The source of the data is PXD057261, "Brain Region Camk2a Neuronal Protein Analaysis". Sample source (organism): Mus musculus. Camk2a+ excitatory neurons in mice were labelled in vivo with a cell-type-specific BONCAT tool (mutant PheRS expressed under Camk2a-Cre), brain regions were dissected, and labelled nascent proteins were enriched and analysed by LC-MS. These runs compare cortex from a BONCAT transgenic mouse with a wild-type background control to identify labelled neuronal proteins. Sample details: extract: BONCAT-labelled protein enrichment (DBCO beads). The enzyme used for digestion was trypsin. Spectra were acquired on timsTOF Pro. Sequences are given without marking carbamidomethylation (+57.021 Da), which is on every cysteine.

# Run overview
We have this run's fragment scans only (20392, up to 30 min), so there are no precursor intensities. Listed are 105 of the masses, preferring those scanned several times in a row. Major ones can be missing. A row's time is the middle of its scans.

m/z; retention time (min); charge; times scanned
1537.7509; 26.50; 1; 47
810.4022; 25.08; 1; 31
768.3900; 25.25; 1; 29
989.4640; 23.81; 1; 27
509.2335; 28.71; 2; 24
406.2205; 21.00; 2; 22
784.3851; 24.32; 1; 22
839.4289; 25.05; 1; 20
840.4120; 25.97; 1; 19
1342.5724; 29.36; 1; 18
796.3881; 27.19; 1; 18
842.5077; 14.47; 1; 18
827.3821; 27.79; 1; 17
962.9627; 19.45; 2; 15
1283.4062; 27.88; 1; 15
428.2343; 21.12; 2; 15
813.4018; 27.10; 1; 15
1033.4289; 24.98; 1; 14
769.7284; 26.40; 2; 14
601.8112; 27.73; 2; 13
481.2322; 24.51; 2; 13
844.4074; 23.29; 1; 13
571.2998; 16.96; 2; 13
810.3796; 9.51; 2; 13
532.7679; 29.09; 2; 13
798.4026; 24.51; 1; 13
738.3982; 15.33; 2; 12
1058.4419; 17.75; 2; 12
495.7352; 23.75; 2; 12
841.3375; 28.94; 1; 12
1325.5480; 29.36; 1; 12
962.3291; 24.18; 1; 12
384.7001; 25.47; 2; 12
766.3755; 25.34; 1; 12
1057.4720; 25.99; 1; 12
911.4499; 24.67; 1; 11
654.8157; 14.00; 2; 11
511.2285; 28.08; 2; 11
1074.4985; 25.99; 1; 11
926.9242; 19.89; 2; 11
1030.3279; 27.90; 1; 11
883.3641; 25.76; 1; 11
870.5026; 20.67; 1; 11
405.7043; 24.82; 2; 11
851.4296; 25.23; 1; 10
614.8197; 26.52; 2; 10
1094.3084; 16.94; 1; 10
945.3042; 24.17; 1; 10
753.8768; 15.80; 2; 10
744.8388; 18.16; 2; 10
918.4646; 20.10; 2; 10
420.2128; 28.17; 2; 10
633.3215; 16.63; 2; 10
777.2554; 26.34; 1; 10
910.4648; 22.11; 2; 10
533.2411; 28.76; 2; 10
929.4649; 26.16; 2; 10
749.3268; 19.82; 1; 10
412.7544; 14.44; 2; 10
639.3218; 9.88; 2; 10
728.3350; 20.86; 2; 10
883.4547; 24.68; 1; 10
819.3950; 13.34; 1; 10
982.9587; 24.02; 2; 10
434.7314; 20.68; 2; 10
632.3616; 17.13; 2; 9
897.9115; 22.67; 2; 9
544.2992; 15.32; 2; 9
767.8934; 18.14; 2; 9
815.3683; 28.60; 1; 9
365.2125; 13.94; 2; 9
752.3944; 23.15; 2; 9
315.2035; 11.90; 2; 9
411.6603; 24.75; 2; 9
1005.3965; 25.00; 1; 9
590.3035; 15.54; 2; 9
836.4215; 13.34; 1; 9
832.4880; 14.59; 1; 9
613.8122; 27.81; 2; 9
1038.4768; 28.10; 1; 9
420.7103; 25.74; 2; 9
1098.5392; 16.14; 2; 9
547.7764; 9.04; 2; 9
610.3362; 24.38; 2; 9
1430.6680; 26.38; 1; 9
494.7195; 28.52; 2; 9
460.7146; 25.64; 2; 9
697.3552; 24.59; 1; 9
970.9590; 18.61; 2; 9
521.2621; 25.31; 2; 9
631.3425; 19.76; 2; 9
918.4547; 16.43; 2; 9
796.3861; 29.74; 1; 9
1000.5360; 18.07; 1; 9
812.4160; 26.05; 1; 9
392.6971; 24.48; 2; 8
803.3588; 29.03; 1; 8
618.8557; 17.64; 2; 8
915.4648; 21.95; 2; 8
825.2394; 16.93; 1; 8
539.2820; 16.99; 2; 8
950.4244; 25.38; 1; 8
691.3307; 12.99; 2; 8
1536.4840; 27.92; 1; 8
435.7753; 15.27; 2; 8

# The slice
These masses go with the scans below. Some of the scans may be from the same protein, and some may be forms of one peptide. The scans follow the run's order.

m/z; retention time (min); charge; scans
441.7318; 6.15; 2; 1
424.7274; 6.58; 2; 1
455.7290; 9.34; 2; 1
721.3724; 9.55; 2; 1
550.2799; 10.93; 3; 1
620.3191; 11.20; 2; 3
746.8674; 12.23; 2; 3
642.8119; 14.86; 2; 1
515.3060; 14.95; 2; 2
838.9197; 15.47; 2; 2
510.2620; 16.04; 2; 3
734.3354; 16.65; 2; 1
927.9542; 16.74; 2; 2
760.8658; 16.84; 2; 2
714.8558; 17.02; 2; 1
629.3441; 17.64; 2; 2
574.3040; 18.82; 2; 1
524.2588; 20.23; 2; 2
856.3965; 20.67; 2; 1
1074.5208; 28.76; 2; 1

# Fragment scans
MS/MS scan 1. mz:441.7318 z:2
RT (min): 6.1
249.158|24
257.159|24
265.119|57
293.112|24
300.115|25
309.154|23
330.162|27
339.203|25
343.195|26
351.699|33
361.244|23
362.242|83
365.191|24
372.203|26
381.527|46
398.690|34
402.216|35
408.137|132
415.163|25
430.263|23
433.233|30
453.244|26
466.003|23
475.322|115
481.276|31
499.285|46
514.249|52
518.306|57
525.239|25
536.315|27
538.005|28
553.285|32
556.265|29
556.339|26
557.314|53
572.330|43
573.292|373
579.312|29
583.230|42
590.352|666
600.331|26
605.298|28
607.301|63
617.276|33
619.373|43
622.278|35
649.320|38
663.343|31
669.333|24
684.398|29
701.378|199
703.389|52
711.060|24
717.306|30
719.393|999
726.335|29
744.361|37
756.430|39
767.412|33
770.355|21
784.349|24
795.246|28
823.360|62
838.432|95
Best hit: YEDIKSK (95%)
Protein: Neuronal membrane glycoprotein M6-a (Gpm6a, P35802)
Matched peaks:
249.158|24 ?
257.159|24 ?
265.119|57 a2
293.112|24 b2
300.115|25 ?
309.154|23 ?
330.162|27 ?
339.203|25 ?
343.195|26 ?
351.699|33 ?
361.244|23 ?
362.242|83 y3
365.191|24 ?
372.203|26 ?
381.527|46 ?
398.690|34 ?
402.216|35 ?
408.137|132 b3
415.163|25 ?
430.263|23 ?
433.233|30 ?
453.244|26 ?
466.003|23 ?
475.322|115 y4
481.276|31 ?
499.285|46 ?
514.249|52 ?
518.306|57 ?
525.239|25 ?
536.315|27 ?
538.005|28 ?
553.285|32 ?
556.265|29 ?
556.339|26 ?
557.314|53 ?
572.330|43 y5-H2O
573.292|373 ?
579.312|29 ?
583.230|42 ?
590.352|666 y5
600.331|26 ?
605.298|28 ?
607.301|63 ?
617.276|33 ?
619.373|43 ?
622.278|35 ?
649.320|38 b5
663.343|31 ?
669.333|24 ?
684.398|29 ?
701.378|199 y6-H2O
703.389|52 ?
711.060|24 ?
717.306|30 ?
719.393|999 y6
726.335|29 ?
744.361|37 ?
756.430|39 ?
767.412|33 ?
770.355|21 ?
784.349|24 ?
795.246|28 ?
823.360|62 ?
838.432|95 ?

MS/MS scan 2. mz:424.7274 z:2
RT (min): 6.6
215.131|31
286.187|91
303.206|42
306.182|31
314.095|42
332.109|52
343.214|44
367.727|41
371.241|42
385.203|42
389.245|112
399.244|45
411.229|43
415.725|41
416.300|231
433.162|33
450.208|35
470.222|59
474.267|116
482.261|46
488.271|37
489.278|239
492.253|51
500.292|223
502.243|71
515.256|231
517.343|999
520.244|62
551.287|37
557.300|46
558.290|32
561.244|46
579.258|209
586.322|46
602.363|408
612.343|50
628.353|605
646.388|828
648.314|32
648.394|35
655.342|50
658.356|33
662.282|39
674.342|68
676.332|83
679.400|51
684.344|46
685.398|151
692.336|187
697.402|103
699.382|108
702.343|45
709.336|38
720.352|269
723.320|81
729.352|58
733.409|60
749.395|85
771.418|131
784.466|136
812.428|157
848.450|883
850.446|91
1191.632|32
Best hit: [Formyl]-SSETLRK (80%); S[Formyl]SETLRK (10%)
Same sequence; the site is what is uncertain.
Protein: 2',3'-cyclic-nucleotide 3'-phosphodiesterase (Cnp, P16330)
Matched peaks (first sequence):
215.131|31 ?
286.187|91 y2-NH3
303.206|42 ?
306.182|31 ?
314.095|42 b3-H2O
332.109|52 b3
343.214|44 ?
367.727|41 ?
371.241|42 internal TLR
385.203|42 ?
389.245|112 ?
399.244|45 ?
411.229|43 ?
415.725|41 precursor-H2O++
416.300|231 y3
433.162|33 b4
450.208|35 ?
470.222|59 ?
474.267|116 ?
482.261|46 ?
488.271|37 ?
489.278|239 ?
492.253|51 ?
500.292|223 ?
502.243|71 ?
515.256|231 ?
517.343|999 y4
520.244|62 ?
551.287|37 ?
557.300|46 ?
558.290|32 ?
561.244|46 ?
579.258|209 ?
586.322|46 ?
602.363|408 ?
612.343|50 ?
628.353|605 ?
646.388|828 y5
648.314|32 ?
648.394|35 ?
655.342|50 ?
658.356|33 ?
662.282|39 ?
674.342|68 ?
676.332|83 ?
679.400|51 ?
684.344|46 b6-H2O
685.398|151 ?
692.336|187 ?
697.402|103 ?
699.382|108 ?
702.343|45 b6
709.336|38 ?
720.352|269 ?
723.320|81 ?
729.352|58 ?
733.409|60 y6
749.395|85 ?
771.418|131 ?
784.466|136 ?
812.428|157 ?
848.450|883 precursor
850.446|91 ?
1191.632|32 ?

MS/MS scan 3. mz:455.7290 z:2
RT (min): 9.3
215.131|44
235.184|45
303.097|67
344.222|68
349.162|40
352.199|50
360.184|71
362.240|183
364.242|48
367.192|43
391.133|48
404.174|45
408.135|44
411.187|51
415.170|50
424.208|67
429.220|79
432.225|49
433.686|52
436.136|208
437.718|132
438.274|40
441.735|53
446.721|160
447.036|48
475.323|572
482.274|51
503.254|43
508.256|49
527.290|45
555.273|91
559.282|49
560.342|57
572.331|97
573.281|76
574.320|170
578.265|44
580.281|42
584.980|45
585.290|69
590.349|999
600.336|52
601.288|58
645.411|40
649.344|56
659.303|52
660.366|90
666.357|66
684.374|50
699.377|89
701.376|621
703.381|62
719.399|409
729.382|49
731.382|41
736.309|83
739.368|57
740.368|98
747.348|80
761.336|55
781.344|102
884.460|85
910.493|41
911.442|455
Compared with scan 1, this peptide measures about 27.99 Da heavier. Shared peaks include scan 1's y3, y4, y5 and y6. Shifted by that mass: scan 1's b3 to 436.136.
Best hit: [Formyl]-YEDIKSK (85%); none of these (15%)
Protein: Neuronal membrane glycoprotein M6-a (Gpm6a, P35802)
Matched peaks:
215.131|44 ?
235.184|45 ?
303.097|67 b2-H2O
344.222|68 ?
349.162|40 ?
352.199|50 ?
360.184|71 ?
362.240|183 y3
364.242|48 ?
367.192|43 ?
391.133|48 ?
404.174|45 ?
408.135|44 a3
411.187|51 ?
415.170|50 ?
424.208|67 ?
429.220|79 ?
432.225|49 ?
433.686|52 ?
436.136|208 b3
437.718|132 ?
438.274|40 ?
441.735|53 ?
446.721|160 precursor-H2O++
447.036|48 ?
475.323|572 y4
482.274|51 ?
503.254|43 ?
508.256|49 ?
527.290|45 ?
555.273|91 ?
559.282|49 ?
560.342|57 ?
572.331|97 y5-H2O
573.281|76 ?
574.320|170 ?
578.265|44 ?
580.281|42 ?
584.980|45 ?
585.290|69 ?
590.349|999 y5
600.336|52 ?
601.288|58 ?
645.411|40 ?
649.344|56 ?
659.303|52 b5-H2O
660.366|90 ?
666.357|66 ?
684.374|50 ?
699.377|89 ?
701.376|621 y6-H2O
703.381|62 ?
719.399|409 y6
729.382|49 ?
731.382|41 ?
736.309|83 ?
739.368|57 ?
740.368|98 ?
747.348|80 ?
761.336|55 ?
781.344|102 ?
884.460|85 ?
910.493|41 ?
911.442|455 ?

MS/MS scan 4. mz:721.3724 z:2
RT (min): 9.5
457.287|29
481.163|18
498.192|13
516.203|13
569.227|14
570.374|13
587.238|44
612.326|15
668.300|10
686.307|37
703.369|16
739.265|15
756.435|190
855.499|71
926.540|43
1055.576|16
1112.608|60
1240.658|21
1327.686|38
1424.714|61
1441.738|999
Best hit: GGSQGEAVGELPRGK (99%)
Protein: 2',3'-cyclic-nucleotide 3'-phosphodiesterase (Cnp, P16330)
Matched peaks:
457.287|29 y4
481.163|18 ?
498.192|13 b6-H2O
516.203|13 b6
569.227|14 b7-H2O
570.374|13 y5
587.238|44 b7
612.326|15 y12-NH3++
668.300|10 b8-H2O
686.307|37 b8
703.369|16 ?
739.265|15 ?
756.435|190 y7
855.499|71 y8
926.540|43 y9
1055.576|16 y10
1112.608|60 y11
1240.658|21 y12
1327.686|38 y13
1424.714|61 ?
1441.738|999 precursor

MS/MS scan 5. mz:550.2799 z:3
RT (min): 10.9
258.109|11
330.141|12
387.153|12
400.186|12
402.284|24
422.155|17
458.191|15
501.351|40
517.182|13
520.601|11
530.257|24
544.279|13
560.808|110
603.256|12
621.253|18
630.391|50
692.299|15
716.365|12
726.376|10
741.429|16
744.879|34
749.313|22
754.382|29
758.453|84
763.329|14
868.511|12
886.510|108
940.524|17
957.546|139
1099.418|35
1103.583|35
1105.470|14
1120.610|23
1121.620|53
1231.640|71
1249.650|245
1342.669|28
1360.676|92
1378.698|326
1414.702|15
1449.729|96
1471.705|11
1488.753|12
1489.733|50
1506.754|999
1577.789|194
Best hit: AAGAEEYAQQEVVKR (99%)
Protein: 2',3'-cyclic-nucleotide 3'-phosphodiesterase (Cnp, P16330)
Matched peaks:
258.109|11 internal QE
330.141|12 ?
387.153|12 internal GAEE
400.186|12 b5
402.284|24 y3
422.155|17 internal EEY
458.191|15 ?
501.351|40 y4
517.182|13 ?
520.601|11 ?
530.257|24 ?
544.279|13 precursor-H2O+++
560.808|110 y9++
603.256|12 ?
621.253|18 ?
630.391|50 y5
692.299|15 ?
716.365|12 y12-H2O++
726.376|10 ?
741.429|16 y6-NH3
744.879|34 y13-H2O++
749.313|22 ?
754.382|29 ?
758.453|84 y6
763.329|14 b8
868.511|12 ?
886.510|108 y7
940.524|17 y8-NH3
957.546|139 y8
1099.418|35 ?
1103.583|35 y9-NH3
1105.470|14 ?
1120.610|23 y9
1121.620|53 ?
1231.640|71 y10-H2O
1249.650|245 y10
1342.669|28 ?
1360.676|92 y11-H2O
1378.698|326 y11
1414.702|15 ?
1449.729|96 y12
1471.705|11 ?
1488.753|12 y13-H2O
1489.733|50 y13-NH3
1506.754|999 y13
1577.789|194 y14

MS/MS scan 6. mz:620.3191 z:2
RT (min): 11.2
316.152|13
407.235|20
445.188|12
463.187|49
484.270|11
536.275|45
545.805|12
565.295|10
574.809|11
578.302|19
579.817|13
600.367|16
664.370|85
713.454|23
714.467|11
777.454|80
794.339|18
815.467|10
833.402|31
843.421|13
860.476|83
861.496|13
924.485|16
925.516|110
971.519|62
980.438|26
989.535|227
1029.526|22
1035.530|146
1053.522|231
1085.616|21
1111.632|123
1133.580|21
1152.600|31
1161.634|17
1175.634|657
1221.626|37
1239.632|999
Best hit: SVEM[Oxidation]LKEM[Oxidation]IK (99%)
Protein: Pyruvate kinase PKM (Pkm, P52480)
Matched peaks:
316.152|13 b3
407.235|20 y3
445.188|12 ?
463.187|49 b4
484.270|11 ?
536.275|45 y4
545.805|12 ?
565.295|10 ?
574.809|11 ?
578.302|19 ?
579.817|13 ?
600.367|16 ?
664.370|85 y5
713.454|23 y6-CH4SO
714.467|11 ?
777.454|80 y6
794.339|18 ?
815.467|10 ?
833.402|31 b7
843.421|13 ?
860.476|83 ?
861.496|13 ?
924.485|16 y7
925.516|110 ?
971.519|62 ?
980.438|26 b8
989.535|227 y8-CH4SO
1029.526|22 b9-CH4SO
1035.530|146 y8-H2O
1053.522|231 y8
1085.616|21 ?
1111.632|123 ?
1133.580|21 ?
1152.600|31 y9
1161.634|17 ?
1175.634|657 ?
1221.626|37 ?
1239.632|999 precursor

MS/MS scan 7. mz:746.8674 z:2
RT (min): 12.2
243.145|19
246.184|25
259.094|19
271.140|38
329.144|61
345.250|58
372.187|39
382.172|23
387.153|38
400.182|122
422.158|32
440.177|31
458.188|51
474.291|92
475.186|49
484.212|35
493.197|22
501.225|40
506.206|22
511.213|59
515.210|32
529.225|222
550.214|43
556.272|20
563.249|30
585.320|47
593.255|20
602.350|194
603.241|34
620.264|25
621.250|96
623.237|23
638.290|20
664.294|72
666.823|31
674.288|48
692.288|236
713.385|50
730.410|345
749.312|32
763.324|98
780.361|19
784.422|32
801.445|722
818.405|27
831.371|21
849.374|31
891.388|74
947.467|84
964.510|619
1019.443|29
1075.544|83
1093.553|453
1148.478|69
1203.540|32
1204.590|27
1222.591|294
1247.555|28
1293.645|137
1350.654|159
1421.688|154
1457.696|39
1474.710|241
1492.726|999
Relative to scan 5, the neutral mass is about 156.10 Da lighter. Recurring here: scan 5's b5 and b8. Shifted by that mass: scan 5's y3 to 246.184 (y2 here), y4 to 345.250 (y3 here), y5 to 474.291 (y4 here), y6 to 602.350 (y5 here), y7 to 730.410 (y6 here).
Best hit: AAGAEEYAQQEVVK (99%)
Protein: 2',3'-cyclic-nucleotide 3'-phosphodiesterase (Cnp, P16330)
Matched peaks:
243.145|19 a4
246.184|25 y2
259.094|19 internal EE
271.140|38 b4
329.144|61 internal AGAE
345.250|58 y3
372.187|39 a5
382.172|23 b5-H2O
387.153|38 internal GAEE
400.182|122 b5
422.158|32 internal EEY
440.177|31 ?
458.188|51 ?
474.291|92 y4
475.186|49 ?
484.212|35 ?
493.197|22 ?
501.225|40 ?
506.206|22 ?
511.213|59 b6-H2O
515.210|32 ?
529.225|222 b6
550.214|43 ?
556.272|20 ?
563.249|30 ?
585.320|47 y5-NH3
593.255|20 ?
602.350|194 y5
603.241|34 ?
620.264|25 ?
621.250|96 ?
623.237|23 ?
638.290|20 ?
664.294|72 a7
666.823|31 y12-H2O++
674.288|48 ?
692.288|236 b7
713.385|50 y6-NH3
730.410|345 y6
749.312|32 ?
763.324|98 b8
780.361|19 ?
784.422|32 y7-NH3
801.445|722 y7
818.405|27 ?
831.371|21 ?
849.374|31 ?
891.388|74 b9
947.467|84 ?
964.510|619 y8
1019.443|29 b10
1075.544|83 y9-H2O
1093.553|453 y9
1148.478|69 b11
1203.540|32 ?
1204.590|27 y10-H2O
1222.591|294 y10
1247.555|28 b12
1293.645|137 ?
1350.654|159 y12
1421.688|154 y13
1457.696|39 ?
1474.710|241 ?
1492.726|999 precursor

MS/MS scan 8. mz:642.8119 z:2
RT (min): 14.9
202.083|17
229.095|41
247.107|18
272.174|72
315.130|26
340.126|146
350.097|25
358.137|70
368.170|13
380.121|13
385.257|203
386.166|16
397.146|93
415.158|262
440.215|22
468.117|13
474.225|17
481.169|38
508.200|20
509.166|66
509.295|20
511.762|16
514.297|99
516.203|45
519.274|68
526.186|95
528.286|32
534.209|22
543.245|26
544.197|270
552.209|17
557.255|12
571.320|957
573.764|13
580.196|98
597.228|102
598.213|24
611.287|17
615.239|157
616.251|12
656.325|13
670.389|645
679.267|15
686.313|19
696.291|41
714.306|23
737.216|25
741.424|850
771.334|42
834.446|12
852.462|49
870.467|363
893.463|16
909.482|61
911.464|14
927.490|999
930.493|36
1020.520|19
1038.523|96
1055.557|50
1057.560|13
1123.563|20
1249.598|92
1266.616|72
Best hit: [Formyl]-GGSQGEAVGELPR (75%); GGS[Formyl]QGEAVGELPR (5%); none of these (20%)
Same sequence; the site is what is uncertain.
Protein: 2',3'-cyclic-nucleotide 3'-phosphodiesterase (Cnp, P16330)
Matched peaks (first sequence):
202.083|17 a3
229.095|41 ?
247.107|18 ?
272.174|72 y2
315.130|26 internal QGE
340.126|146 b4-H2O
350.097|25 ?
358.137|70 b4
368.170|13 ?
380.121|13 ?
385.257|203 y3
386.166|16 internal QGEA
397.146|93 b5-H2O
415.158|262 b5
440.215|22 ?
468.117|13 ?
474.225|17 ?
481.169|38 ?
508.200|20 ?
509.166|66 ?
509.295|20 ?
511.762|16 ?
514.297|99 y4
516.203|45 a6
519.274|68 y10-H2O++
526.186|95 b6-H2O
528.286|32 y10++
534.209|22 ?
543.245|26 ?
544.197|270 b6
552.209|17 ?
557.255|12 ?
571.320|957 y5
573.764|13 ?
580.196|98 ?
597.228|102 b7-H2O
598.213|24 b7-NH3
611.287|17 ?
615.239|157 b7
616.251|12 ?
656.325|13 ?
670.389|645 y6
679.267|15 ?
686.313|19 a8
696.291|41 b8-H2O
714.306|23 b8
737.216|25 ?
741.424|850 y7
771.334|42 b9
834.446|12 ?
852.462|49 y8-H2O
870.467|363 y8
893.463|16 ?
909.482|61 y9-H2O
911.464|14 ?
927.490|999 y9
930.493|36 ?
1020.520|19 ?
1038.523|96 y10-NH3
1055.557|50 y10
1057.560|13 ?
1123.563|20 ?
1249.598|92 ?
1266.616|72 ?

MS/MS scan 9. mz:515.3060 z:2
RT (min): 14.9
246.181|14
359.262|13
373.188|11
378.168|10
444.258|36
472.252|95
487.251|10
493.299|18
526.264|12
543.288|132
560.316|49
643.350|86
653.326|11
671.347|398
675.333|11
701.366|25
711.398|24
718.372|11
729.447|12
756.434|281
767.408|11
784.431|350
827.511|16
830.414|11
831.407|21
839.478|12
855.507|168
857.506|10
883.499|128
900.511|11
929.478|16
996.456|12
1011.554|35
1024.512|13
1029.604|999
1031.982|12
Best hit: [Formyl]-RSTVAQLVK (65%); RST[Formyl]VAQLVK (10%); RS[Formyl]TVAQLVK (5%); none of these (20%)
Same sequence; the site is what is uncertain.
Protein: ATP synthase F(1) complex subunit alpha, mitochondrial (Atp5f1a, Q03265)
Matched peaks (first sequence):
246.181|14 y2
359.262|13 y3
373.188|11 ?
378.168|10 ?
444.258|36 a4
472.252|95 b4
487.251|10 ?
493.299|18 ?
526.264|12 b5-NH3
543.288|132 b5
560.316|49 ?
643.350|86 a6
653.326|11 ?
671.347|398 b6
675.333|11 ?
701.366|25 ?
711.398|24 ?
718.372|11 ?
729.447|12 ?
756.434|281 a7
767.408|11 b7-NH3
784.431|350 b7
827.511|16 ?
830.414|11 ?
831.407|21 ?
839.478|12 ?
855.507|168 a8
857.506|10 ?
883.499|128 b8
900.511|11 ?
929.478|16 ?
996.456|12 ?
1011.554|35 ?
1024.512|13 ?
1029.604|999 precursor
1031.982|12 ?

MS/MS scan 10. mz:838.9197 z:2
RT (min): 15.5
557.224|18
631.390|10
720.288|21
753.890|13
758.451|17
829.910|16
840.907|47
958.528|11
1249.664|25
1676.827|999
Best hit: [Formyl]-AAGAEEYAQQEVVKR (35%); none of these (65%)
Protein: 2',3'-cyclic-nucleotide 3'-phosphodiesterase (Cnp, P16330), if the peptide is right
Matched peaks:
557.224|18 b6
631.390|10 ?
720.288|21 b7
753.890|13 y13++
758.451|17 y6
829.910|16 precursor-H2O++
840.907|47 ?
958.528|11 ?
1249.664|25 y10
1676.827|999 precursor

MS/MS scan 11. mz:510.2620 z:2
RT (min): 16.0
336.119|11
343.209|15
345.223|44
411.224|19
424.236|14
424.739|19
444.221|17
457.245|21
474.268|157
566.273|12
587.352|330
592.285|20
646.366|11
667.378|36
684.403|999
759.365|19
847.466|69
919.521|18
Best hit: GDYPLEAVR (99%)
Protein: Pyruvate kinase PKM (Pkm, P52480)
Matched peaks:
336.119|11 b3
343.209|15 ?
345.223|44 y3
411.224|19 internal PLEA
424.236|14 y7++
424.739|19 ?
444.221|17 ?
457.245|21 y4-NH3
474.268|157 y4
566.273|12 ?
587.352|330 y5
592.285|20 ?
646.366|11 ?
667.378|36 y6-NH3
684.403|999 y6
759.365|19 ?
847.466|69 y7
919.521|18 ?

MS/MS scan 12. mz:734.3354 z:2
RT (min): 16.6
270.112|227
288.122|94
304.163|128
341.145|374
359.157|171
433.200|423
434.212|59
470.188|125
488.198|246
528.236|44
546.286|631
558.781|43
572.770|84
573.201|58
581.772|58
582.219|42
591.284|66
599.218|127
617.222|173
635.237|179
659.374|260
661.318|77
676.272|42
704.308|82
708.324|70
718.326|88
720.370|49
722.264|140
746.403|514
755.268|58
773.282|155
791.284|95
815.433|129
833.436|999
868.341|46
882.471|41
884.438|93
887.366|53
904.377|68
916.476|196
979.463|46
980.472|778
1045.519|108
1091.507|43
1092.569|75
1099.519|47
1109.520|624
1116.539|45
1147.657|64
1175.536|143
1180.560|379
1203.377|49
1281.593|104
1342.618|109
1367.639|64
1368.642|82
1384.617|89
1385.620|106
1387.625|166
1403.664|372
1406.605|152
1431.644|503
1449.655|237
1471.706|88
Best hit: [Formyl]-TGTAEM[Oxidation]SSILEER (80%); T[Formyl]GTAEM[Oxidation]SSILEER (5%); none of these (15%)
Same sequence; the site is what is uncertain.
Protein: ATP synthase F(1) complex subunit alpha, mitochondrial (Atp5f1a, Q03265)
Matched peaks (first sequence):
270.112|227 b3-H2O
288.122|94 b3
304.163|128 y2
341.145|374 b4-H2O
359.157|171 b4
433.200|423 y3
434.212|59 ?
470.188|125 b5-H2O
488.198|246 b5
528.236|44 ?
546.286|631 y4
558.781|43 ?
572.770|84 ?
573.201|58 ?
581.772|58 y10-H2O++
582.219|42 ?
591.284|66 ?
599.218|127 ?
617.222|173 b6-H2O
635.237|179 b6
659.374|260 y5
661.318|77 ?
676.272|42 ?
704.308|82 ?
708.324|70 ?
718.326|88 ?
720.370|49 ?
722.264|140 b7
746.403|514 y6
755.268|58 ?
773.282|155 ?
791.284|95 b8-H2O
815.433|129 y7-H2O
833.436|999 y7
868.341|46 ?
882.471|41 ?
884.438|93 ?
887.366|53 ?
904.377|68 b9-H2O
916.476|196 y8-CH4SO
979.463|46 ?
980.472|778 y8
1045.519|108 y9-CH4SO
1091.507|43 y9-H2O
1092.569|75 ?
1099.519|47 ?
1109.520|624 y9
1116.539|45 ?
1147.657|64 ?
1175.536|143 ?
1180.560|379 y10
1203.377|49 ?
1281.593|104 y11
1342.618|109 ?
1367.639|64 ?
1368.642|82 ?
1384.617|89 ?
1385.620|106 ?
1387.625|166 ?
1403.664|372 ?
1406.605|152 ?
1431.644|503 ?
1449.655|237 ?
1471.706|88 ?

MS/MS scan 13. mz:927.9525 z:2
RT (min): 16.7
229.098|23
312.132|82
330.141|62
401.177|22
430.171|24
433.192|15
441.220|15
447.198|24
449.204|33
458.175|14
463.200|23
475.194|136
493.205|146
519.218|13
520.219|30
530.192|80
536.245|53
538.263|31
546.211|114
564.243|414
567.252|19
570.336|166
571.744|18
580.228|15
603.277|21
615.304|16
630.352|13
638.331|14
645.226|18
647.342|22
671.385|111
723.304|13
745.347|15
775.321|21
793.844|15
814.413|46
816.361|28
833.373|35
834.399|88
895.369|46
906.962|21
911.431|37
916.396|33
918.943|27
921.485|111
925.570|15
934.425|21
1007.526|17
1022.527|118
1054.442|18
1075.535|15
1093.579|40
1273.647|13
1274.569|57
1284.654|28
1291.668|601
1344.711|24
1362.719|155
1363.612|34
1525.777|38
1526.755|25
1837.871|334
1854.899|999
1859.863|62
Best hit: NNTYAPTATSYTPNLAR (99%)
Protein: Gamma-aminobutyric acid receptor subunit alpha-1 (Gabra1, P62812)
Matched peaks:
229.098|23 ?
312.132|82 b3-H2O
330.141|62 b3
401.177|22 ?
430.171|24 ?
433.192|15 ?
441.220|15 ?
447.198|24 ?
449.204|33 internal SYTP
458.175|14 ?
463.200|23 ?
475.194|136 b4-H2O
493.205|146 b4
519.218|13 ?
520.219|30 ?
530.192|80 ?
536.245|53 a5
538.263|31 ?
546.211|114 ?
564.243|414 b5
567.252|19 ?
570.336|166 y5
571.744|18 ?
580.228|15 ?
603.277|21 ?
615.304|16 ?
630.352|13 ?
638.331|14 ?
645.226|18 ?
647.342|22 ?
671.385|111 y6
723.304|13 ?
745.347|15 ?
775.321|21 ?
793.844|15 ?
814.413|46 ?
816.361|28 b8-NH3
833.373|35 b8
834.399|88 ?
895.369|46 ?
906.962|21 ?
911.431|37 ?
916.396|33 ?
918.943|27 precursor-H2O++
921.485|111 y8
925.570|15 ?
934.425|21 b9
1007.526|17 ?
1022.527|118 y9
1054.442|18 ?
1075.535|15 ?
1093.579|40 y10
1273.647|13 y12-H2O
1274.569|57 ?
1284.654|28 ?
1291.668|601 y12
1344.711|24 ?
1362.719|155 y13
1363.612|34 ?
1525.777|38 y14
1526.755|25 ?
1837.871|334 ?
1854.899|999 precursor
1859.863|62 ?

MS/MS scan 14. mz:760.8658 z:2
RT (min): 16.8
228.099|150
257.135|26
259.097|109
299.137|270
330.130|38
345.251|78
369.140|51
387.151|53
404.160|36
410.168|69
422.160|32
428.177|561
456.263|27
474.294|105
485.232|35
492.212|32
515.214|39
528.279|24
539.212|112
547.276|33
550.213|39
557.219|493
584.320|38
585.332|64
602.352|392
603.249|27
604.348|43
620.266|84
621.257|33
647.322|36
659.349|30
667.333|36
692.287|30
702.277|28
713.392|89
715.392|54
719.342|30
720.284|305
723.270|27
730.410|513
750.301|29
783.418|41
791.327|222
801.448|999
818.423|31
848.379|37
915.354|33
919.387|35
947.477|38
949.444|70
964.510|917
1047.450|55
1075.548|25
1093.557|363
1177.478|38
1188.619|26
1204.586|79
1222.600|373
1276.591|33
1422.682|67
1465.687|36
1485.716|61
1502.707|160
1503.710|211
Relative to scan 7, the neutral mass is about 28.00 Da heavier. Shared peaks include scan 7's y3, y4, y5, y6, y7, y8, y9 and y10. Moved by the same mass: scan 7's b4 to 299.137, b5 to 428.177, b6 to 557.219, b7 to 720.284, b8 to 791.327.
Best hit: [Formyl]-AAGAEEYAQQEVVK (90%)
Protein: 2',3'-cyclic-nucleotide 3'-phosphodiesterase (Cnp, P16330)
Matched peaks:
228.099|150 b3
257.135|26 ?
259.097|109 ?
299.137|270 b4
330.130|38 internal AEE
345.251|78 y3
369.140|51 ?
387.151|53 internal GAEE
404.160|36 ?
410.168|69 b5-H2O
422.160|32 internal EEY
428.177|561 b5
456.263|27 ?
474.294|105 y4
485.232|35 ?
492.212|32 internal EYAQ
515.214|39 ?
528.279|24 ?
539.212|112 b6-H2O
547.276|33 y9++
550.213|39 ?
557.219|493 b6
584.320|38 ?
585.332|64 y5-NH3
602.352|392 y5
603.249|27 ?
604.348|43 ?
620.266|84 ?
621.257|33 ?
647.322|36 y11++
659.349|30 ?
667.333|36 ?
692.287|30 a7
702.277|28 b7-H2O
713.392|89 y6-NH3
715.392|54 ?
719.342|30 ?
720.284|305 b7
723.270|27 ?
730.410|513 y6
750.301|29 ?
783.418|41 ?
791.327|222 b8
801.448|999 y7
818.423|31 ?
848.379|37 ?
915.354|33 ?
919.387|35 b9
947.477|38 y8-NH3
949.444|70 ?
964.510|917 y8
1047.450|55 b10
1075.548|25 y9-H2O
1093.557|363 y9
1177.478|38 ?
1188.619|26 ?
1204.586|79 y10-H2O
1222.600|373 y10
1276.591|33 y11-NH3
1422.682|67 ?
1465.687|36 ?
1485.716|61 ?
1502.707|160 ?
1503.710|211 ?

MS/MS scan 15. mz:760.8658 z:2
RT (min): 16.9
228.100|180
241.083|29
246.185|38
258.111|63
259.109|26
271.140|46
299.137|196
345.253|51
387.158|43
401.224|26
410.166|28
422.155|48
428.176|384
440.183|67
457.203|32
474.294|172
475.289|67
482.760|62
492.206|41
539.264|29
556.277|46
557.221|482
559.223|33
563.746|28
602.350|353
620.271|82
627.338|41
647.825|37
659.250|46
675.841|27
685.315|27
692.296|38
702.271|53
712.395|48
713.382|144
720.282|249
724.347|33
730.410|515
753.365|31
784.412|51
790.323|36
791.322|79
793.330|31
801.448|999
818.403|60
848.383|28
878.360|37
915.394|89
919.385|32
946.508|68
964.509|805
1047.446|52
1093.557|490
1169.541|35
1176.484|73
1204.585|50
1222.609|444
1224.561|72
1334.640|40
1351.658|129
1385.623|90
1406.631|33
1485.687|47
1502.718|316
The same precursor as scan 14 and at about the same time. The peaks in common include scan 14's y3, y4, y5, y6, y7, y8, y9 and y10.
Best hit: [Formyl]-AAGAEEYAQQEVVK (90%)
Protein: 2',3'-cyclic-nucleotide 3'-phosphodiesterase (Cnp, P16330)
Matched peaks:
228.100|180 b3
241.083|29 ?
246.185|38 y2
258.111|63 internal QE
259.109|26 ?
271.140|46 a4
299.137|196 b4
345.253|51 y3
387.158|43 ?
401.224|26 y7++
410.166|28 b5-H2O
422.155|48 internal EEY
428.176|384 b5
440.183|67 ?
457.203|32 internal AQQE
474.294|172 y4
475.289|67 ?
482.760|62 y8++
492.206|41 ?
539.264|29 ?
556.277|46 ?
557.221|482 b6
559.223|33 ?
563.746|28 ?
602.350|353 y5
620.271|82 ?
627.338|41 ?
647.825|37 ?
659.250|46 ?
675.841|27 y12++
685.315|27 ?
692.296|38 ?
702.271|53 b7-H2O
712.395|48 y6-H2O
713.382|144 y6-NH3
720.282|249 b7
724.347|33 ?
730.410|515 y6
753.365|31 ?
784.412|51 y7-NH3
790.323|36 ?
791.322|79 b8
793.330|31 ?
801.448|999 y7
818.403|60 ?
848.383|28 ?
878.360|37 ?
915.394|89 ?
919.385|32 b9
946.508|68 y8-H2O
964.509|805 y8
1047.446|52 b10
1093.557|490 y9
1169.541|35 ?
1176.484|73 b11
1204.585|50 y10-H2O
1222.609|444 y10
1224.561|72 ?
1334.640|40 ?
1351.658|129 ?
1385.623|90 ?
1406.631|33 ?
1485.687|47 ?
1502.718|316 ?

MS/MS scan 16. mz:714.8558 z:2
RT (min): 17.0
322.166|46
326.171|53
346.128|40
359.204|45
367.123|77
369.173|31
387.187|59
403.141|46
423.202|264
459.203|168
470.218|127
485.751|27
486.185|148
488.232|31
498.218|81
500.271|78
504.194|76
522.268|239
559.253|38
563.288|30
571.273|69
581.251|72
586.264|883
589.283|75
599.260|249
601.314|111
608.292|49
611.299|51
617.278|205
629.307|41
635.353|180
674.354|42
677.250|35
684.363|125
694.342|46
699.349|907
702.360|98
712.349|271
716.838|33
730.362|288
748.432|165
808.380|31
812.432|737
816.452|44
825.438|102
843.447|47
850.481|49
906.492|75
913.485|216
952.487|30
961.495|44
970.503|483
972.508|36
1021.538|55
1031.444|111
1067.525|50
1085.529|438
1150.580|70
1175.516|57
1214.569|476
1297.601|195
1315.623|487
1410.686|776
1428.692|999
Best hit: ITEDGTLLYTM[Oxidation]R (99%)
Protein: Gamma-aminobutyric acid receptor subunit alpha-1 (Gabra1, P62812)
Matched peaks:
322.166|46 ?
326.171|53 b3-H2O
346.128|40 ?
359.204|45 y3-CH4SO
367.123|77 ?
369.173|31 ?
387.187|59 internal DGTL
403.141|46 ?
423.202|264 y3
459.203|168 b4
470.218|127 ?
485.751|27 y8++
486.185|148 ?
488.232|31 ?
498.218|81 b5-H2O
500.271|78 ?
504.194|76 ?
522.268|239 y4-CH4SO
559.253|38 ?
563.288|30 ?
571.273|69 ?
581.251|72 ?
586.264|883 y4
589.283|75 a6
599.260|249 b6-H2O
601.314|111 ?
608.292|49 ?
611.299|51 ?
617.278|205 b6
629.307|41 ?
635.353|180 y5-CH4SO
674.354|42 ?
677.250|35 ?
684.363|125 ?
694.342|46 ?
699.349|907 y5
702.360|98 ?
712.349|271 b7-H2O
716.838|33 ?
730.362|288 b7
748.432|165 y6-CH4SO
808.380|31 ?
812.432|737 y6
816.452|44 ?
825.438|102 b8-H2O
843.447|47 b8
850.481|49 ?
906.492|75 ?
913.485|216 y7
952.487|30 y8-H2O
961.495|44 ?
970.503|483 y8
972.508|36 ?
1021.538|55 y9-CH4SO
1031.444|111 ?
1067.525|50 y9-H2O
1085.529|438 y9
1150.580|70 y10-CH4SO
1175.516|57 ?
1214.569|476 y10
1297.601|195 y11-H2O
1315.623|487 y11
1410.686|776 ?
1428.692|999 ?

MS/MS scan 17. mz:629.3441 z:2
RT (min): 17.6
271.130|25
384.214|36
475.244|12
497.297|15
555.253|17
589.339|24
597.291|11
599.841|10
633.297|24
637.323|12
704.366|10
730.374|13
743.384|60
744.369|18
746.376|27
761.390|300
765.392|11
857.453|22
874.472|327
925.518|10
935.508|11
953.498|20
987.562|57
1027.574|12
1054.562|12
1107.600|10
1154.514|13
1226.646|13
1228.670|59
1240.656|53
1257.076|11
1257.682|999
Best hit: [Formyl]-ELIIGDRQTGK (80%); none of these (20%)
Protein: ATP synthase F(1) complex subunit alpha, mitochondrial (Atp5f1a, Q03265), if the peptide is right
Matched peaks:
271.130|25 b2
384.214|36 b3
475.244|12 ?
497.297|15 b4
555.253|17 ?
589.339|24 y5
597.291|11 ?
599.841|10 ?
633.297|24 ?
637.323|12 ?
704.366|10 y6
730.374|13 ?
743.384|60 y7-H2O
744.369|18 y7-NH3
746.376|27 ?
761.390|300 y7
765.392|11 ?
857.453|22 y8-NH3
874.472|327 y8
925.518|10 ?
935.508|11 b8-H2O
953.498|20 b8
987.562|57 y9
1027.574|12 ?
1054.562|12 b9
1107.600|10 ?
1154.514|13 ?
1226.646|13 ?
1228.670|59 ?
1240.656|53 ?
1257.076|11 ?
1257.682|999 precursor

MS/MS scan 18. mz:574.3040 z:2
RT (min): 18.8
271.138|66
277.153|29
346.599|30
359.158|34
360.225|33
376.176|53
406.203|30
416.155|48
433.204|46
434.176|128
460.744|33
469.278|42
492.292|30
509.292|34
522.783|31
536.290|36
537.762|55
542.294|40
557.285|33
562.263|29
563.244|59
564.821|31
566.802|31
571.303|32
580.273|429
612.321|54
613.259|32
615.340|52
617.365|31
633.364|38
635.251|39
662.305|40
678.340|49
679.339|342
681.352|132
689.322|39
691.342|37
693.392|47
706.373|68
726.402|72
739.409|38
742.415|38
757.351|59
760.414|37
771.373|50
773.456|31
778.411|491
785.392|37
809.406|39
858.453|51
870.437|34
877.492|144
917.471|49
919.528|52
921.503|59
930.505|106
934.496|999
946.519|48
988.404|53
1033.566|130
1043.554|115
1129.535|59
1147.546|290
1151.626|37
Best hit: NVGVVVFGNDK (99%)
Protein: ATP synthase F(1) complex subunit alpha, mitochondrial (Atp5f1a, Q03265)
Matched peaks:
271.138|66 b3
277.153|29 ?
346.599|30 ?
359.158|34 y3-NH3
360.225|33 ?
376.176|53 y3
406.203|30 ?
416.155|48 ?
433.204|46 y4
434.176|128 ?
460.744|33 ?
469.278|42 b5
492.292|30 ?
509.292|34 ?
522.783|31 ?
536.290|36 ?
537.762|55 ?
542.294|40 ?
557.285|33 ?
562.263|29 y5-H2O
563.244|59 y5-NH3
564.821|31 ?
566.802|31 ?
571.303|32 ?
580.273|429 y5
612.321|54 ?
613.259|32 ?
615.340|52 ?
617.365|31 ?
633.364|38 ?
635.251|39 ?
662.305|40 y6-NH3
678.340|49 ?
679.339|342 y6
681.352|132 ?
689.322|39 ?
691.342|37 ?
693.392|47 ?
706.373|68 ?
726.402|72 ?
739.409|38 ?
742.415|38 ?
757.351|59 ?
760.414|37 ?
771.373|50 ?
773.456|31 ?
778.411|491 y7
785.392|37 ?
809.406|39 ?
858.453|51 ?
870.437|34 ?
877.492|144 y8
917.471|49 y9-NH3
919.528|52 ?
921.503|59 ?
930.505|106 ?
934.496|999 y9
946.519|48 ?
988.404|53 ?
1033.566|130 y10
1043.554|115 ?
1129.535|59 ?
1147.546|290 ?
1151.626|37 ?

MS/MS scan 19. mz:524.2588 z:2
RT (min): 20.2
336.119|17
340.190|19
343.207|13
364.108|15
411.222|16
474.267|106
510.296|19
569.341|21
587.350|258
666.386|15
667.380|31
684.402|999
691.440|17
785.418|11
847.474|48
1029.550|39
Compared with scan 11, the neutral mass is about 27.99 Da heavier. Recurring here: that scan's y4, y5, y6 and y7. Moved by the same mass: scan 11's b3 to 364.108.
Best hit: [Formyl]-GDYPLEAVR (85%); none of these (15%)
Protein: Pyruvate kinase PKM (Pkm, P52480)
Matched peaks:
336.119|17 a3
340.190|19 ?
343.207|13 ?
364.108|15 b3
411.222|16 internal PLEA
474.267|106 y4
510.296|19 ?
569.341|21 y5-H2O
587.350|258 y5
666.386|15 y6-H2O
667.380|31 y6-NH3
684.402|999 y6
691.440|17 ?
785.418|11 ?
847.474|48 y7
1029.550|39 ?

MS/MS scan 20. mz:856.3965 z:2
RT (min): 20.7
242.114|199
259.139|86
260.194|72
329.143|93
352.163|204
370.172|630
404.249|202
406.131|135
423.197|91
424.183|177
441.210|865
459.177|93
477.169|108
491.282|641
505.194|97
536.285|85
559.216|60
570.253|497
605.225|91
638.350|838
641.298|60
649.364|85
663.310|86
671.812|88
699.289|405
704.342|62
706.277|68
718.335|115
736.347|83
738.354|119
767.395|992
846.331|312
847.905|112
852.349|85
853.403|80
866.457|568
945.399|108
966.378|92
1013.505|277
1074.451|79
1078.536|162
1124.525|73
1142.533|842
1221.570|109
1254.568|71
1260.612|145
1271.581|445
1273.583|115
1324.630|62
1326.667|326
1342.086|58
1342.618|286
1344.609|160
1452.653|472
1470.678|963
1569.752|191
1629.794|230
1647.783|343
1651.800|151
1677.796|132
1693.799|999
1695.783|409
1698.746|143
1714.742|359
Best hit: [Formyl]-NVQAEEM[Oxidation]VEFSSGLK (85%); none of these (15%)
Protein: ATP synthase F(1) complex subunit alpha, mitochondrial (Atp5f1a, Q03265)
Matched peaks:
242.114|199 b2
259.139|86 ?
260.194|72 y2
329.143|93 internal QAE
352.163|204 b3-H2O
370.172|630 b3
404.249|202 y4
406.131|135 internal EEM[Oxidation]
423.197|91 b4-H2O
424.183|177 b4-NH3
441.210|865 b4
459.177|93 ?
477.169|108 ?
491.282|641 y5
505.194|97 internal EEM[Oxidation]V
536.285|85 ?
559.216|60 ?
570.253|497 b5
605.225|91 ?
638.350|838 y6
641.298|60 ?
649.364|85 ?
663.310|86 y12-NH3++
671.812|88 y12++
699.289|405 b6
704.342|62 ?
706.277|68 ?
718.335|115 ?
736.347|83 ?
738.354|119 ?
767.395|992 y7
846.331|312 b7
847.905|112 ?
852.349|85 ?
853.403|80 ?
866.457|568 y8
945.399|108 b8
966.378|92 ?
1013.505|277 y9
1074.451|79 b9
1078.536|162 y10-CH4SO
1124.525|73 y10-H2O
1142.533|842 y10
1221.570|109 ?
1254.568|71 y11-NH3
1260.612|145 ?
1271.581|445 y11
1273.583|115 ?
1324.630|62 ?
1326.667|326 ?
1342.086|58 ?
1342.618|286 y12
1344.609|160 ?
1452.653|472 y13-H2O
1470.678|963 y13
1569.752|191 y14
1629.794|230 ?
1647.783|343 ?
1651.800|151 ?
1677.796|132 ?
1693.799|999 ?
1695.783|409 ?
1698.746|143 ?
1714.742|359 ?

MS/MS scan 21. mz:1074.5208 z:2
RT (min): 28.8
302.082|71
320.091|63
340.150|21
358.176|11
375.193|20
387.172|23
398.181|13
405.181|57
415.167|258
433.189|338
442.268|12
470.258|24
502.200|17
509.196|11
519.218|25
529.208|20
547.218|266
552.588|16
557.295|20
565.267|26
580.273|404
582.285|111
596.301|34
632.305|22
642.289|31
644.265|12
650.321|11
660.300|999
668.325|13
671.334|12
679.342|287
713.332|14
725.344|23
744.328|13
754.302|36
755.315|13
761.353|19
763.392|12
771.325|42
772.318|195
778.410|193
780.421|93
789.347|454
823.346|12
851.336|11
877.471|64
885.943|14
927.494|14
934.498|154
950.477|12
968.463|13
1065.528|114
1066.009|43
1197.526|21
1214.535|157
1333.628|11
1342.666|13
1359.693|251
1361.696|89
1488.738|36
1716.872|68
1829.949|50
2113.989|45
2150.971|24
Best hit: [Formyl]-GM[Oxidation]SLNLEPDNVGVVVFGNDK (40%); none of these (60%)
Protein: ATP synthase F(1) complex subunit alpha, mitochondrial (Atp5f1a, Q03265), if the peptide is right
Matched peaks:
302.082|71 b3-H2O
320.091|63 b3
340.150|21 ?
358.176|11 y3-H2O
375.193|20 ?
387.172|23 ?
398.181|13 ?
405.181|57 ?
415.167|258 b4-H2O
433.189|338 ?
442.268|12 ?
470.258|24 internal LNLE
502.200|17 ?
509.196|11 ?
519.218|25 ?
529.208|20 b5-H2O
547.218|266 b5
552.588|16 ?
557.295|20 ?
565.267|26 ?
580.273|404 y5
582.285|111 internal PDNVGV
596.301|34 b6-CH4SO
632.305|22 a6
642.289|31 b6-H2O
644.265|12 ?
650.321|11 ?
660.300|999 b6
668.325|13 ?
671.334|12 ?
679.342|287 y6
713.332|14 ?
725.344|23 b7-CH4SO
744.328|13 ?
754.302|36 ?
755.315|13 ?
761.353|19 a7
763.392|12 ?
771.325|42 ?
772.318|195 b7-NH3
778.410|193 y7
780.421|93 ?
789.347|454 b7
823.346|12 ?
851.336|11 ?
877.471|64 y8
885.943|14 ?
927.494|14 ?
934.498|154 y9
950.477|12 ?
968.463|13 ?
1065.528|114 ?
1066.009|43 precursor-NH3++
1197.526|21 ?
1214.535|157 b11
1333.628|11 ?
1342.666|13 y13-NH3
1359.693|251 y13
1361.696|89 ?
1488.738|36 y14
1716.872|68 ?
1829.949|50 ?
2113.989|45 ?
2150.971|24 ?

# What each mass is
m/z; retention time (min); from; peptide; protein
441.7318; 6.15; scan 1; YEDIKSK; Gpm6a
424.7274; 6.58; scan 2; [Formyl]-SSETLRK (site uncertain); Cnp
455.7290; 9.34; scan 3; [Formyl]-YEDIKSK; Gpm6a
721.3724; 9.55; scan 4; GGSQGEAVGELPRGK; Cnp
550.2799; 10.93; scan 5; AAGAEEYAQQEVVKR; Cnp
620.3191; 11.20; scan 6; SVEM[Oxidation]LKEM[Oxidation]IK; Pkm
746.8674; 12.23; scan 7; AAGAEEYAQQEVVK; Cnp
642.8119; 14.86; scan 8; [Formyl]-GGSQGEAVGELPR (site uncertain); Cnp
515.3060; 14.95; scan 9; [Formyl]-RSTVAQLVK (site uncertain); Atp5f1a
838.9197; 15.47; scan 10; [Formyl]-AAGAEEYAQQEVVKR (only a guess); Cnp, if the peptide is right
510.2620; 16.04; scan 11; GDYPLEAVR; Pkm
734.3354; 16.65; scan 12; [Formyl]-TGTAEM[Oxidation]SSILEER (site uncertain); Atp5f1a
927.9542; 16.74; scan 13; NNTYAPTATSYTPNLAR; Gabra1
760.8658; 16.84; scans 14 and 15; [Formyl]-AAGAEEYAQQEVVK; Cnp
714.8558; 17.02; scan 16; ITEDGTLLYTM[Oxidation]R; Gabra1
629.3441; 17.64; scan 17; [Formyl]-ELIIGDRQTGK (uncertain); Atp5f1a, if the peptide is right
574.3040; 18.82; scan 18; NVGVVVFGNDK; Atp5f1a
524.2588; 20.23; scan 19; [Formyl]-GDYPLEAVR; Pkm
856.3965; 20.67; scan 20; [Formyl]-NVQAEEM[Oxidation]VEFSSGLK; Atp5f1a
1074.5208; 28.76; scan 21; [Formyl]-GM[Oxidation]SLNLEPDNVGVVVFGNDK (only a guess); Atp5f1a, if the peptide is right

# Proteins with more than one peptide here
- Scans 2, 4, 5, 7, 8, 14 and 15: 5 peptides of 2',3'-cyclic-nucleotide 3'-phosphodiesterase (Cnp, P16330). These scans cover residues 197-203, 261-275 and 356-370 of its 420 residues. Scan 10 may belong here too.
- Scans 6, 11 and 19: 2 peptides of Pyruvate kinase PKM (Pkm, P52480). These scans cover residues 57-66 and 368-376 of its 531 residues.
- Scans 9, 12, 18 and 20: 4 peptides of ATP synthase F(1) complex subunit alpha, mitochondrial (Atp5f1a, Q03265). These scans cover residues 46-58, 89-103, 113-123 and 253-261 of its 553 residues. Scans 17 and 21 may belong here too.
- Scans 13 and 16: 2 peptides of Gamma-aminobutyric acid receptor subunit alpha-1 (Gabra1, P62812). These scans cover residues 147-158 and 364-380 of its 455 residues.